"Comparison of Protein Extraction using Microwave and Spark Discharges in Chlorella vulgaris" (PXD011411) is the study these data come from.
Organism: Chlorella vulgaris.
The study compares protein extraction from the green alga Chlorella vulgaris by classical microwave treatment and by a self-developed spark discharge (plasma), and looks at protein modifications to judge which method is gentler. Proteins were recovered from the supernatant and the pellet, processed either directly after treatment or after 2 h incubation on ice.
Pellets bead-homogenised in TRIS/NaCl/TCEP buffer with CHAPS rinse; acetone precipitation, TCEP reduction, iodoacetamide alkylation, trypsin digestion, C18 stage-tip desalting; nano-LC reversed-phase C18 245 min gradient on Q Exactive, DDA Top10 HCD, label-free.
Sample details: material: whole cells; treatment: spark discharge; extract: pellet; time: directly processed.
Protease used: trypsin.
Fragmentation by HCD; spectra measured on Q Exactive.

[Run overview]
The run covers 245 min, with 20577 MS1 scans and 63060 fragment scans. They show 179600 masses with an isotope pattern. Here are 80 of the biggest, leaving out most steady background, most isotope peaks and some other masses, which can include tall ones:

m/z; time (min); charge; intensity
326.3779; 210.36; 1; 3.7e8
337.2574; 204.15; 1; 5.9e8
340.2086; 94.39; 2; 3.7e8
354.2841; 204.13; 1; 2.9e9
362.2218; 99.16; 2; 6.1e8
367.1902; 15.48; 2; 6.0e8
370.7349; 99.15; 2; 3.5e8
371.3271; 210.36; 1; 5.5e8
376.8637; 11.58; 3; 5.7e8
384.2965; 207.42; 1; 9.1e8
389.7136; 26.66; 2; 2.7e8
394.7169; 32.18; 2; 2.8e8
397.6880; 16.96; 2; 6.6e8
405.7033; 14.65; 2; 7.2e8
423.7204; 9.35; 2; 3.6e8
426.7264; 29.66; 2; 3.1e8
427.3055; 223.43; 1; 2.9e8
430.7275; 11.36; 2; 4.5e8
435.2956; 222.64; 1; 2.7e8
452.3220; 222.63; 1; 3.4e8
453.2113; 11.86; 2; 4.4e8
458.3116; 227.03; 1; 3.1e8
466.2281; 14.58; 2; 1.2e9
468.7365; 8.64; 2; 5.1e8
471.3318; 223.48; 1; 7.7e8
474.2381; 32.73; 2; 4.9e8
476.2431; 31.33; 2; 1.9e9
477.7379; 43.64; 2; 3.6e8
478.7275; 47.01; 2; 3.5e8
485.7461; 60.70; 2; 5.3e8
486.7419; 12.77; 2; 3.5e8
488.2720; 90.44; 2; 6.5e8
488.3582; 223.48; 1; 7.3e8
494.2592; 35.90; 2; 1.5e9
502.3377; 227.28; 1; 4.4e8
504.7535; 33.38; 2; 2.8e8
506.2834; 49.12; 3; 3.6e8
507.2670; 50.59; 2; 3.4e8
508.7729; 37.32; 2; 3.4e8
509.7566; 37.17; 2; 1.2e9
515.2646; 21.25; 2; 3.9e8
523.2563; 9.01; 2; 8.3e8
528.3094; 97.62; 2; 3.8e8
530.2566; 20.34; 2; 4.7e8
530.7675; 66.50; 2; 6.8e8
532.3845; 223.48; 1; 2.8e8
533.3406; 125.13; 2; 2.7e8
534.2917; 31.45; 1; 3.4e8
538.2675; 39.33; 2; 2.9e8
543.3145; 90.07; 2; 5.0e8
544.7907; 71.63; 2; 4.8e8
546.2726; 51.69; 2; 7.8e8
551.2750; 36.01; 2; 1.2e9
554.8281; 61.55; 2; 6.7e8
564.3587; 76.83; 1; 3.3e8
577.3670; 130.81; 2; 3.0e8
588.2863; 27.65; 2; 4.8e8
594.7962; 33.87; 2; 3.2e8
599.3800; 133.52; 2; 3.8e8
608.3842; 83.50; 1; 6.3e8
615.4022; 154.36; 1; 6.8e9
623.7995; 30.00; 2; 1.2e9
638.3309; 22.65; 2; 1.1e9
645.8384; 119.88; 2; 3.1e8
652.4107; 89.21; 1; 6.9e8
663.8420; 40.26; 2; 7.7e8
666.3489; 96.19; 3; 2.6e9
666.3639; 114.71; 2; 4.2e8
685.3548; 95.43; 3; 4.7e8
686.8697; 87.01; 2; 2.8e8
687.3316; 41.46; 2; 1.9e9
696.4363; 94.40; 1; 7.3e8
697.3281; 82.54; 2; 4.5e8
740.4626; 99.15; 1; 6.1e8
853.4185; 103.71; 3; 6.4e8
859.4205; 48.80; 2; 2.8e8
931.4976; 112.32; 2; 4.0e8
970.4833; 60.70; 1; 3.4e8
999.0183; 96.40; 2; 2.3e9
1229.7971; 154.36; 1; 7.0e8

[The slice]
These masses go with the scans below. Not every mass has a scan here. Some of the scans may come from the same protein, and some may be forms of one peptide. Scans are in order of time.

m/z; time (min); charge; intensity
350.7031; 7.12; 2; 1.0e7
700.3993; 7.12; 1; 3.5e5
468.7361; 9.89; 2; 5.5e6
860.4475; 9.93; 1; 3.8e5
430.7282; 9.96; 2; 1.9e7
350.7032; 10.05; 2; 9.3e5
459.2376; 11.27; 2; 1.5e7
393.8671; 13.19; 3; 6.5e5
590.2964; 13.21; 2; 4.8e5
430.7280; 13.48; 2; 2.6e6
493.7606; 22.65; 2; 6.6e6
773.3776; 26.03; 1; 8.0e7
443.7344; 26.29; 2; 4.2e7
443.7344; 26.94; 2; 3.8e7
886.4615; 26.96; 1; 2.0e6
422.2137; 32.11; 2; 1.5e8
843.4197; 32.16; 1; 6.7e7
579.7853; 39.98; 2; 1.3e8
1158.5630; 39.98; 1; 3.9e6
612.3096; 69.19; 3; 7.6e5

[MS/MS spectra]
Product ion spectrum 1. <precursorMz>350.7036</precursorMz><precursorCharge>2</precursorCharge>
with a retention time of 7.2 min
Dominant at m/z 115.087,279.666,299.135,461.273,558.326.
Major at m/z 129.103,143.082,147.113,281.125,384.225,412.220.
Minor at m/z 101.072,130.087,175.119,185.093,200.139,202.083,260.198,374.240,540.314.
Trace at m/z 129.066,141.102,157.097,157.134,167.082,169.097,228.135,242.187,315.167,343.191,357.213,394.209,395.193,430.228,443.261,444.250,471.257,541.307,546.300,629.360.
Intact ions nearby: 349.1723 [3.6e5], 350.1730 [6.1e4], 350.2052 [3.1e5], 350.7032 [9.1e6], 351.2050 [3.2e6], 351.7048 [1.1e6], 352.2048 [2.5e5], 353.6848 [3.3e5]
Annotated peaks:
ion	m/z
a(2)	115.087
y(1)-H2O	129.103
y(1)-NH3	130.087
internal AP-CO	141.102
b(2)	143.082
y(1)	147.113
internal PS-CO	157.097
internal PS-H2O	167.082
internal AP	169.097
internal PS	185.093
internal NI-CO	200.139
internal SN	202.083
internal NI	228.135
y(2)-H2O	242.187
y(2)	260.198
y(5)²⁺	279.666
internal PSN-H2O	281.125
internal PSN	299.135
internal SNI	315.167
y(3)-NH3	357.213
y(3)	374.240
internal PSNI	412.220
y(4)-H2O	443.261
y(4)-NH3	444.250
y(4)	461.273
y(5)-H2O	540.314
y(5)	558.326
y(6)	629.360
Call: AAPSNIK (99%)
Protein: Antifreeze protein (D9Q98_007846, A0A9D4THN4)

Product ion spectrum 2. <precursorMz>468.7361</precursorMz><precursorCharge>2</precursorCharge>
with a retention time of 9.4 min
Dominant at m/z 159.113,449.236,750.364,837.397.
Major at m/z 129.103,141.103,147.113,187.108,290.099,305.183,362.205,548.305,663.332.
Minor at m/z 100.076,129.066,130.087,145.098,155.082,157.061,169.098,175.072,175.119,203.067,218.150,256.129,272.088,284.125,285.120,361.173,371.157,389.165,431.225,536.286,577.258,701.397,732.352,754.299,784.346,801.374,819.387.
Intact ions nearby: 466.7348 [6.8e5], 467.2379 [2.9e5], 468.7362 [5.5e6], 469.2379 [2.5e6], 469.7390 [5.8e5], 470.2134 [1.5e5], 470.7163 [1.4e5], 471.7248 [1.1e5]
Annotated peaks:
ion	m/z
y(1)-H2O	129.103
y(1)-NH3	130.087
y(1)	147.113
internal SS-H2O	157.061
a(2)	159.113
b(2)-H2O	169.098
internal SS	175.072
b(2)	187.108
internal SD	203.067
y(2)	218.150
b(3)-H2O	256.129
internal SSD-H2O	272.088
internal SSD	290.099
y(3)	305.183
a(4)	361.173
y(4)	362.205
b(4)-H2O	371.157
b(4)	389.165
y(5)-H2O	431.225
y(5)	449.236
y(6)	548.305
y(7)	663.332
y(8)-H2O	732.352
y(8)	750.364
y(9)-H2O	819.387
y(9)	837.397
Call: VSSDVSGSAK (99%)
Protein: Antifreeze protein (D9Q98_007846, A0A9D4THN4)

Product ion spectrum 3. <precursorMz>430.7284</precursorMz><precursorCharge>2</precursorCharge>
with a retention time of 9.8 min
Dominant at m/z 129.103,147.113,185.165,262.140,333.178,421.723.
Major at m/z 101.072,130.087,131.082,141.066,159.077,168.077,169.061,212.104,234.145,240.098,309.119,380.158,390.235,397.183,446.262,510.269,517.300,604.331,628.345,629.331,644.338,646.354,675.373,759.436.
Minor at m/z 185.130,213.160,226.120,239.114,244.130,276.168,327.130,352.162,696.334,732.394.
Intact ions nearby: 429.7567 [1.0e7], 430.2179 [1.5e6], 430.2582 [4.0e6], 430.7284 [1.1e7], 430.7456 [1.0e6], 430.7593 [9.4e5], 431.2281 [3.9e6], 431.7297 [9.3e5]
Annotated peaks:
ion	m/z
a(1)	101.072
y(1)-H2O	129.103
y(1)-NH3	130.087
internal AS-CO	131.082
internal AS-H2O	141.066
y(1)	147.113
internal AS	159.077
b(2)-H2O	168.077
b(2)-NH3	169.061
internal AL	185.130
b(3)-H2O	239.114
b(3)-NH3	240.098
y(2)-H2O	244.130
y(2)	262.140
b(4)-NH3	327.130
y(3)	333.178
b(5)-H2O	397.183
precursor-H2O²⁺	421.723
y(4)	446.262
b(6)-H2O	510.269
y(5)	517.300
y(6)	604.331
y(7)	675.373
b(8)-H2O	696.334
y(8)	732.394
Call: QGASALADK (99%)
Protein: Antifreeze protein (D9Q98_007846, A0A9D4THN4)

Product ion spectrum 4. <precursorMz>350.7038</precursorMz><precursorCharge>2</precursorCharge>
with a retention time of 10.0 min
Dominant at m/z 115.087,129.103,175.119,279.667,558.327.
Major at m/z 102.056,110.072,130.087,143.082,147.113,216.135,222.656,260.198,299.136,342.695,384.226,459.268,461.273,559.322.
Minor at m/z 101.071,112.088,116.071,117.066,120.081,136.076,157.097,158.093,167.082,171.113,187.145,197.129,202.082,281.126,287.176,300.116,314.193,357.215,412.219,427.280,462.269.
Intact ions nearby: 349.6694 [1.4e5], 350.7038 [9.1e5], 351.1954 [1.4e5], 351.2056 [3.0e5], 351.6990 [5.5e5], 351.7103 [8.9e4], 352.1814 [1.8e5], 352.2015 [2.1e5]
The same precursor as scan 1, but 3 min later. The peaks in common include that scan's b(2), y(1), y(2), y(4), y(5) and y(5)²⁺.
Annotated peaks:
ion	m/z
a(2)	115.087
y(1)-H2O	129.103
y(1)-NH3	130.087
b(2)	143.082
y(1)	147.113
internal SN	202.082
y(2)	260.198
y(5)²⁺	279.667
internal PSN-H2O	281.126
internal PSN	299.136
y(3)-NH3	357.215
internal PSNI	412.219
y(4)	461.273
y(5)	558.327
Call: AAPSNIK (95%)
Protein: Antifreeze protein (D9Q98_007846, A0A9D4THN4)

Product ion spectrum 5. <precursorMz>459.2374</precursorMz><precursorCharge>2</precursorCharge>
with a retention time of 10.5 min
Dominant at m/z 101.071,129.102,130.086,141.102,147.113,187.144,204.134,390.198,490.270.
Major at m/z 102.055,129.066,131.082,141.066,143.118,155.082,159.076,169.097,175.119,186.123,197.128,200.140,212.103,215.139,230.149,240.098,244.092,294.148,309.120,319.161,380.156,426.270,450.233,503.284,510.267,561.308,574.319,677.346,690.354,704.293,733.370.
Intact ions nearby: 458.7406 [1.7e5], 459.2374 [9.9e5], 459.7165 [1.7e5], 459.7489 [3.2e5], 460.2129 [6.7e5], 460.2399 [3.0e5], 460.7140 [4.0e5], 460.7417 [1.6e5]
Against scan 3, this peptide measures about 57.02 Da heavier. Shared peaks include that scan's y(1). Moved by the same mass: scan 3's y(2) to 319.161, y(3) to 390.198, y(4) to 503.284, y(5) to 574.319.
Annotated peaks:
ion	m/z
a(1)	101.071
y(1)-H2O	129.102
y(1)-NH3	130.086
y(1)	147.113
b(3)-NH3	240.098
y(2)	319.161
y(3)	390.198
precursor-H2O²⁺	450.233
y(4)	503.284
b(6)-H2O	510.267
y(5)	574.319
Call: QGASALAD(+57.02)K (75%)
Protein: Antifreeze protein (D9Q98_007846, A0A9D4THN4), if the peptide is right

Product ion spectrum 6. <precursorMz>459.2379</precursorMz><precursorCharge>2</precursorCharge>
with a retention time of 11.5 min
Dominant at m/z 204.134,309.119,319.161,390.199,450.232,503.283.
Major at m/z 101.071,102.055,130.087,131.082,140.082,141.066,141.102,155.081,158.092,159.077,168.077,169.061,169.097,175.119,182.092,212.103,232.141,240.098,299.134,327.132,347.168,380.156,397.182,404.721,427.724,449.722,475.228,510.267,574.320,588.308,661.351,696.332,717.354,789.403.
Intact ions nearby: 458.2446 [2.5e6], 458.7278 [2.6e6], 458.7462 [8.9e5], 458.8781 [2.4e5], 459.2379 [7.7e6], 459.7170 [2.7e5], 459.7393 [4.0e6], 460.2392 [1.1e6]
Annotated peaks:
ion	m/z
a(1)	101.071
internal AS-CO	131.082
internal AS-H2O	141.066
a(2)	158.092
internal AS	159.077
b(2)-H2O	168.077
b(2)-NH3	169.061
y(1)	204.134
b(3)-NH3	240.098
y(2)	319.161
b(4)-NH3	327.132
y(3)	390.199
b(5)-H2O	397.182
precursor-H2O²⁺	450.232
y(4)	503.283
b(6)-H2O	510.267
y(5)	574.320
y(6)	661.351
b(8)-H2O	696.332
y(8)	789.403
Call: QGASALADK(+57.02) (45%) / QGASALAD(+57.02)K (25%)
The doubt is over which residue is modified.
Protein: Antifreeze protein (D9Q98_007846, A0A9D4THN4), if the peptide is right

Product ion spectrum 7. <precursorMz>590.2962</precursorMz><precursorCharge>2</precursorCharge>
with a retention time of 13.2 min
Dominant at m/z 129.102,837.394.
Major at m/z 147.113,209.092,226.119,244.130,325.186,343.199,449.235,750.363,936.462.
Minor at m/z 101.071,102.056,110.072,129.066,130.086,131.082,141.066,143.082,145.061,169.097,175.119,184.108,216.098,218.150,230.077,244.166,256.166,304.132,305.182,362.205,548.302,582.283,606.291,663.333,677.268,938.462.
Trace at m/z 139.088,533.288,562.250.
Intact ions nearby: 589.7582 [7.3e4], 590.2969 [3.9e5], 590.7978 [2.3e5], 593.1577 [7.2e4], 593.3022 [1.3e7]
Against scan 2, this peptide measures about 243.12 Da heavier. Recurring here: that scan's y(2), y(3), y(4), y(5), y(6), y(7), y(8) and y(9).
Annotated peaks:
ion	m/z
y(1)-H2O	129.102
y(1)-NH3	130.086
internal SG	145.061
y(1)	147.113
internal GSA	216.098
y(2)	218.150
b(2)-H2O	226.119
b(2)	244.130
y(3)	305.182
b(3)-H2O	325.186
b(3)	343.199
y(4)	362.205
y(5)	449.235
y(6)	548.302
y(7)	663.333
y(8)	750.363
y(9)	837.394
y(10)	936.462
Call: DKVSSDVSGSAK (99%)
Protein: Antifreeze protein (D9Q98_007846, A0A9D4THN4)

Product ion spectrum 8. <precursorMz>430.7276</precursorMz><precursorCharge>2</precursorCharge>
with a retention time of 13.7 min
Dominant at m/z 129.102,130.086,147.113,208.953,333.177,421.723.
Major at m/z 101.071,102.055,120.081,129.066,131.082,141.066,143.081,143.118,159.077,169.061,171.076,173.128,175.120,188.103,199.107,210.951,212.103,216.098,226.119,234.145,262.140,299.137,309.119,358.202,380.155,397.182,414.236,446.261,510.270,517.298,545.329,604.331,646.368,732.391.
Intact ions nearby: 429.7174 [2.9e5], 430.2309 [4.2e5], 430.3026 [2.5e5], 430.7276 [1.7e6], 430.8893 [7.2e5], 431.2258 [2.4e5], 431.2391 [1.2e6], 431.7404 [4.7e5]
The same precursor as scan 3, but 4 min later. The peaks in common include that scan's y(1), y(2), y(3), y(4), y(5), y(6) and y(8).
Annotated peaks:
ion	m/z
a(1)	101.071
internal GA	129.066
y(1)-H2O	129.102
y(1)-NH3	130.086
internal AS-CO	131.082
internal AS-H2O	141.066
y(1)	147.113
internal AS	159.077
b(2)-NH3	169.061
internal GAS	216.098
y(2)	262.140
y(3)	333.177
b(5)-H2O	397.182
precursor-H2O²⁺	421.723
y(4)	446.261
b(6)-H2O	510.270
y(5)	517.298
y(6)	604.331
y(8)	732.391
Call: QGASALADK (99%)
Protein: Antifreeze protein (D9Q98_007846, A0A9D4THN4)

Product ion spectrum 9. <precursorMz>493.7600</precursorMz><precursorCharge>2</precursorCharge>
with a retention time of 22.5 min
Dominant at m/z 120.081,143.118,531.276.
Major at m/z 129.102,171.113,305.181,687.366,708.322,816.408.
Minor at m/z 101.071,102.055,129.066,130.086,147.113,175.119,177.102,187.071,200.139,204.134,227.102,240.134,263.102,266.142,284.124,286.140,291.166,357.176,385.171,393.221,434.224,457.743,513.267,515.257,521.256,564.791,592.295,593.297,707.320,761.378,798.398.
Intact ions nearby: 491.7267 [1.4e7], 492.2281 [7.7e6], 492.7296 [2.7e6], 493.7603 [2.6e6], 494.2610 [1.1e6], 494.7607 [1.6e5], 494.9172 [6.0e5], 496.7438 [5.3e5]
Annotated peaks:
ion	m/z
imm E	102.055
y(1)-H2O	129.102
y(1)-NH3	130.086
a(2)	143.118
y(1)	147.113
b(2)	171.113
internal EG	187.071
internal PE	227.102
y(5)²⁺	266.142
internal PEG	284.124
internal VEG	286.140
y(3)	305.181
b(4)	357.176
internal PEGT	385.171
y(4)	434.224
y(5)-H2O	513.267
y(5)	531.276
y(7)	687.366
y(8)-H2O	798.398
y(8)	816.408
Call: AVEGVPEGTK (99%)
Protein: Antifreeze protein (D9Q98_007846, A0A9D4THN4)

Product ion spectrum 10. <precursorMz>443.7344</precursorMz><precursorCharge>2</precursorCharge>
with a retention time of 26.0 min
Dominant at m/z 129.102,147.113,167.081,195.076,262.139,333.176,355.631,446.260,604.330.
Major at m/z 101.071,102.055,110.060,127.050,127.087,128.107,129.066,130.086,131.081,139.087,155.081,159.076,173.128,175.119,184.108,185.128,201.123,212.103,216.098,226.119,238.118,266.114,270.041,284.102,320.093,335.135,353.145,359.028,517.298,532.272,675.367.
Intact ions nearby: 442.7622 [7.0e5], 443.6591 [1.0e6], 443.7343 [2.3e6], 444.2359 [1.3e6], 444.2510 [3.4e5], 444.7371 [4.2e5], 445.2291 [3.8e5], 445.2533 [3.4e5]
Compared with scan 3, this peptide measures about 26.01 Da heavier. The peaks in common include scan 3's y(1), y(2), y(3), y(4), y(5), y(6) and y(7).
Annotated peaks:
ion	m/z
imm Q	101.071
a(1)	127.087
internal GA	129.066
y(1)-H2O	129.102
y(1)-NH3	130.086
internal AS-CO	131.081
y(1)	147.113
b(1)	155.081
internal AS	159.076
a(2)	184.108
internal AL	185.128
b(2)-NH3	195.076
b(2)	212.103
internal GAS	216.098
y(2)	262.139
b(3)-NH3	266.114
y(3)	333.176
b(4)-NH3	353.145
y(4)	446.260
y(5)	517.298
y(6)	604.330
y(7)	675.367
Call: (+26.02)-QGASALADK (75%)
Protein: Antifreeze protein (D9Q98_007846, A0A9D4THN4), if the peptide is right

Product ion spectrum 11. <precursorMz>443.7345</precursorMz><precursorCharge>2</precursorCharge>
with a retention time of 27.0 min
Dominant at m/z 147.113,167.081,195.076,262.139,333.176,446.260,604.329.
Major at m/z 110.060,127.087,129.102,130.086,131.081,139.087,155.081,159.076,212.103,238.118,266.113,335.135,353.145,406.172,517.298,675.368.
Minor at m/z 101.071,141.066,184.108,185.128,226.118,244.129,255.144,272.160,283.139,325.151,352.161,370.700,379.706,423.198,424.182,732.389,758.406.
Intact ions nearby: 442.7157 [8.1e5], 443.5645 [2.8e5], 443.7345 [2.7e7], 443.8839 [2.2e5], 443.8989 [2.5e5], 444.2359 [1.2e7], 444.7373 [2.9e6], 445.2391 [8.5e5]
Against scan 3, the neutral mass is about 26.01 Da heavier. The peaks in common include that scan's y(1), y(2), y(3), y(4), y(5), y(6), y(7) and y(8).
Annotated peaks:
ion	m/z
imm Q	101.071
a(1)	127.087
y(1)-H2O	129.102
y(1)-NH3	130.086
internal AS-CO	131.081
internal AS-H2O	141.066
y(1)	147.113
b(1)	155.081
internal AS	159.076
a(2)	184.108
internal AL	185.128
b(2)-NH3	195.076
b(2)	212.103
y(2)-H2O	244.129
a(3)	255.144
y(2)	262.139
b(3)-NH3	266.113
internal SAL	272.160
b(3)	283.139
y(3)	333.176
b(4)-H2O	352.161
b(4)-NH3	353.145
b(5)-H2O	423.198
b(5)-NH3	424.182
y(4)	446.260
y(5)	517.298
y(6)	604.329
y(7)	675.368
y(8)	732.389
Call: (+26.02)-QGASALADK (85%)
Protein: Antifreeze protein (D9Q98_007846, A0A9D4THN4)

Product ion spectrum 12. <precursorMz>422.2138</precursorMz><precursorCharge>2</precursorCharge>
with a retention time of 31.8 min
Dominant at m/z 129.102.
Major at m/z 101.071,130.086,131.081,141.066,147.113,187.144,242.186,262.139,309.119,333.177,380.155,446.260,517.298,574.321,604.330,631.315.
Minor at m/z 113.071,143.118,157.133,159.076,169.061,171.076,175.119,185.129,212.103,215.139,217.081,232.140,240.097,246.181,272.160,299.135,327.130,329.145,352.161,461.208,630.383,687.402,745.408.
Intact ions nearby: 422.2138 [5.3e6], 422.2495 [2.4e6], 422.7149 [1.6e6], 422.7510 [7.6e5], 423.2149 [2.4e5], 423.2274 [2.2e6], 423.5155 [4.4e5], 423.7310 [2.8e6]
Relative to scan 8, this peptide measures about 17.03 Da lighter. Recurring here: that scan's y(1), y(2), y(3), y(4), y(5) and y(6).
Annotated peaks:
ion	m/z
imm Q	101.071
y(1)-H2O	129.102
y(1)-NH3	130.086
internal AS-CO	131.081
a(2)	141.066
y(1)	147.113
internal AL-CO	157.133
internal AS	159.076
b(2)	169.061
internal AL	185.129
a(3)	212.103
b(3)	240.097
y(2)	262.139
internal SAL	272.160
a(4)	299.135
b(4)-H2O	309.119
b(4)	327.130
y(3)	333.177
b(5)-H2O	380.155
y(4)	446.260
y(5)	517.298
y(6)	604.330
Call: (-17.03)-QGASALADK (99%)
Protein: Antifreeze protein (D9Q98_007846, A0A9D4THN4)

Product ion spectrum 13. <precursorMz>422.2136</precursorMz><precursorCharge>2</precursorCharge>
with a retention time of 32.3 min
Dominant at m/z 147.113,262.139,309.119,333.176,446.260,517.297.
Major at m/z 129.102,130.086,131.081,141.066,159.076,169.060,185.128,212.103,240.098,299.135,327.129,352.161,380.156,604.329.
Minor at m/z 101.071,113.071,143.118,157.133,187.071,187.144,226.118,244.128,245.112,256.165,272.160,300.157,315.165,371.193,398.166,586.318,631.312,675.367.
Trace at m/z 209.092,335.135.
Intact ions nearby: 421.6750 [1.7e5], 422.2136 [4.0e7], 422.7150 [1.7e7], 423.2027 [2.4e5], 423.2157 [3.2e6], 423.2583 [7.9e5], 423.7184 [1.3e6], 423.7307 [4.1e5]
The same precursor as scan 12. Recurring here: that scan's b(3), b(4), y(1), y(2), y(3), y(4), y(5) and y(6).
Annotated peaks:
ion	m/z
imm Q	101.071
y(1)-H2O	129.102
y(1)-NH3	130.086
internal AS-CO	131.081
a(2)	141.066
y(1)	147.113
internal AL-CO	157.133
internal AS	159.076
b(2)	169.060
internal AL	185.128
internal AD	187.071
a(3)	212.103
b(3)	240.098
y(2)-H2O	244.128
y(2)-NH3	245.112
internal ALA	256.165
y(2)	262.139
internal SAL	272.160
a(4)	299.135
internal LAD	300.157
b(4)-H2O	309.119
y(3)-H2O	315.165
b(4)	327.129
y(3)	333.176
internal ALAD	371.193
b(5)-H2O	380.156
b(5)	398.166
y(4)	446.260
y(5)	517.297
y(6)-H2O	586.318
y(6)	604.329
y(7)	675.367
Call: (-17.03)-QGASALADK (99%)
Protein: Antifreeze protein (D9Q98_007846, A0A9D4THN4)

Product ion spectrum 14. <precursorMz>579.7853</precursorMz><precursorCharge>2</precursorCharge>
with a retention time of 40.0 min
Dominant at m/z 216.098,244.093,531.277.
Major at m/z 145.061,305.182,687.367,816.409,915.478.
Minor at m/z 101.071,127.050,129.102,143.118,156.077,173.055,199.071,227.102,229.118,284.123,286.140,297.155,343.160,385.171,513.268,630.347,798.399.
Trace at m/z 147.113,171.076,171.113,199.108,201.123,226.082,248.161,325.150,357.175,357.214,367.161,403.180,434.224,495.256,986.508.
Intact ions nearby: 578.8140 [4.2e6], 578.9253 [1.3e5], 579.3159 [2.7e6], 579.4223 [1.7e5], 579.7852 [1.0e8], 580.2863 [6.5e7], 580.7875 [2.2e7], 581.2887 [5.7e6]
Compared with scan 9, the neutral mass is about 172.05 Da heavier. Recurring here: that scan's y(1), y(3), y(4), y(5), y(7) and y(8). Moved by the same mass: that scan's b(2) to 343.160 (b(3) here).
Annotated peaks:
ion	m/z
y(1)-H2O	129.102
internal AV-CO	143.118
a(1)	145.061
y(1)	147.113
internal AV	171.113
b(1)	173.055
internal PE-CO	199.108
internal VE-CO	201.123
a(2)	216.098
b(2)-H2O	226.082
internal PE	227.102
internal VE	229.118
b(2)	244.093
y(2)	248.161
internal PEG	284.123
internal VEG	286.140
y(3)	305.182
b(3)-H2O	325.150
b(3)	343.160
internal AVEG	357.175
internal PEGT	385.171
y(4)	434.224
y(5)-H2O	513.268
y(5)	531.277
y(6)	630.347
y(7)	687.367
y(8)-H2O	798.399
y(8)	816.409
y(9)	915.478
y(10)	986.508
Call: (+57.02)-DAVEGVPEGTK (70%) / D(+57.02)AVEGVPEGTK (15%)
The doubt is over which residue is modified.
Protein: Antifreeze protein (D9Q98_007846, A0A9D4THN4)

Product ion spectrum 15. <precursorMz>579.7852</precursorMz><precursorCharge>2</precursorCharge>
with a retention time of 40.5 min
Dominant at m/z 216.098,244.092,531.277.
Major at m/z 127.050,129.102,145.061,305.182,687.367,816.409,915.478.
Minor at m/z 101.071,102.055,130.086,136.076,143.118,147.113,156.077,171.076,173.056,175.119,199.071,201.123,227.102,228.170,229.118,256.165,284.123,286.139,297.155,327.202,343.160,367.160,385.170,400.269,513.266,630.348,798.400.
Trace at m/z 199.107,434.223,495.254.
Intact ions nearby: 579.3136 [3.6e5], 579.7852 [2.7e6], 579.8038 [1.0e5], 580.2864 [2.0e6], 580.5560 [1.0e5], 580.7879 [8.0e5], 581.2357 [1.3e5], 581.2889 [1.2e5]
Against scan 9, the neutral mass is about 172.05 Da heavier. The peaks in common include that scan's y(1), y(3), y(4), y(5), y(7) and y(8). Shifted by that mass: that scan's b(2) to 343.160 (b(3) here).
Annotated peaks:
ion	m/z
imm E	102.055
y(1)-H2O	129.102
y(1)-NH3	130.086
a(1)	145.061
y(1)	147.113
b(1)	173.056
internal PE-CO	199.107
internal VE-CO	201.123
a(2)	216.098
internal PE	227.102
internal VE	229.118
b(2)	244.092
internal PEG	284.123
internal VEG	286.139
y(3)	305.182
b(3)	343.160
internal PEGT	385.170
y(4)	434.223
y(5)-H2O	513.266
y(5)	531.277
y(6)	630.348
y(7)	687.367
y(8)-H2O	798.400
y(8)	816.409
y(9)	915.478
Call: (+57.02)-DAVEGVPEGTK (85%) / D(+57.02)AVEGVPEGTK (5%)
The doubt is over which residue is modified.
Protein: Antifreeze protein (D9Q98_007846, A0A9D4THN4)

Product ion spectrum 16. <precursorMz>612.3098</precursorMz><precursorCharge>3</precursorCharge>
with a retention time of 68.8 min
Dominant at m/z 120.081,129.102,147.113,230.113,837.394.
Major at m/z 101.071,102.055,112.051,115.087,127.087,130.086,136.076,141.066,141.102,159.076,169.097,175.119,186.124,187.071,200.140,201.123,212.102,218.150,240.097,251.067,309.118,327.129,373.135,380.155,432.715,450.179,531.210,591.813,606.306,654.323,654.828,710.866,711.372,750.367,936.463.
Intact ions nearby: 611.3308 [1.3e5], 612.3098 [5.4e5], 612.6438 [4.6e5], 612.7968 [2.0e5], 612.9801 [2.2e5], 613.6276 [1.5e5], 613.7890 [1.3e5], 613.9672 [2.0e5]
Annotated peaks:
ion	m/z
a(1)	101.071
y(1)-H2O	129.102
y(1)-NH3	130.086
y(1)	147.113
y(2)-H2O	200.140
y(2)-NH3	201.123
internal ASA-H2O	212.102
y(2)	218.150
internal ASA	230.113
b(3)-NH3	240.097
b(4)-NH3	327.129
precursor-H2O³⁺	606.306
y(13)²⁺	654.323
y(13)²⁺ iso1	654.828
y(14)²⁺	710.866
y(14)²⁺ iso1	711.372
y(8)	750.367
y(9)	837.394
y(10)	936.463
Call: QGASALAD(+57.02)KVSSDVSGSAK (25%) / QGASALADK(+57.02)VSSDVSGSAK (15%)
The doubt is over which residue is modified.
Protein: Antifreeze protein (D9Q98_007846, A0A9D4THN4), if the peptide is right

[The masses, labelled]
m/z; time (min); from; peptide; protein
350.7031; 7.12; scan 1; AAPSNIK; Antifreeze protein (A0A9D4THN4)
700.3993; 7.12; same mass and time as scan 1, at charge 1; AAPSNIK; Antifreeze protein (A0A9D4THN4)
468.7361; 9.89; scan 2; VSSDVSGSAK; Antifreeze protein (A0A9D4THN4)
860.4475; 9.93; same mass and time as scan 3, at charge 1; QGASALADK; Antifreeze protein (A0A9D4THN4)
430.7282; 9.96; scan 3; QGASALADK; Antifreeze protein (A0A9D4THN4)
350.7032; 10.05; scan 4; AAPSNIK; Antifreeze protein (A0A9D4THN4)
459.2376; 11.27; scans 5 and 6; QGASALAD(+57.02)K (uncertain); Antifreeze protein (A0A9D4THN4), if the peptide is right
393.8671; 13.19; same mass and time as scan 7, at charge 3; DKVSSDVSGSAK; Antifreeze protein (A0A9D4THN4)
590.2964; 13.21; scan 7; DKVSSDVSGSAK; Antifreeze protein (A0A9D4THN4)
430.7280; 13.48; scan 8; QGASALADK; Antifreeze protein (A0A9D4THN4)
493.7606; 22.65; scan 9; AVEGVPEGTK; Antifreeze protein (A0A9D4THN4)
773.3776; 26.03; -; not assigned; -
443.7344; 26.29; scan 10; (+26.02)-QGASALADK (uncertain); Antifreeze protein (A0A9D4THN4), if the peptide is right
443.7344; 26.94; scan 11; (+26.02)-QGASALADK; Antifreeze protein (A0A9D4THN4)
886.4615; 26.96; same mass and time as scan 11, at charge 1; (+26.02)-QGASALADK; Antifreeze protein (A0A9D4THN4)
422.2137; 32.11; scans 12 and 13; (-17.03)-QGASALADK; Antifreeze protein (A0A9D4THN4)
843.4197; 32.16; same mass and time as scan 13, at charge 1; (-17.03)-QGASALADK; Antifreeze protein (A0A9D4THN4)
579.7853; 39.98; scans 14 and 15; (+57.02)-DAVEGVPEGTK (site uncertain); Antifreeze protein (A0A9D4THN4)
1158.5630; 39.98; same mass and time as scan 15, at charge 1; (+57.02)-DAVEGVPEGTK (site uncertain); Antifreeze protein (A0A9D4THN4)
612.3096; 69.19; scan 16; QGASALAD(+57.02)KVSSDVSGSAK (only a guess); Antifreeze protein (A0A9D4THN4), if the peptide is right

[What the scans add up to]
- Scans 1, 2, 3, 4, 7, 8, 9, 11, 12, 13, 14 and 15: 6 peptides of Antifreeze protein (D9Q98_007846, A0A9D4THN4). These scans cover residues 141-151 and 164-189 of its 276 residues. Scans 5, 6, 10 and 16 may belong here too.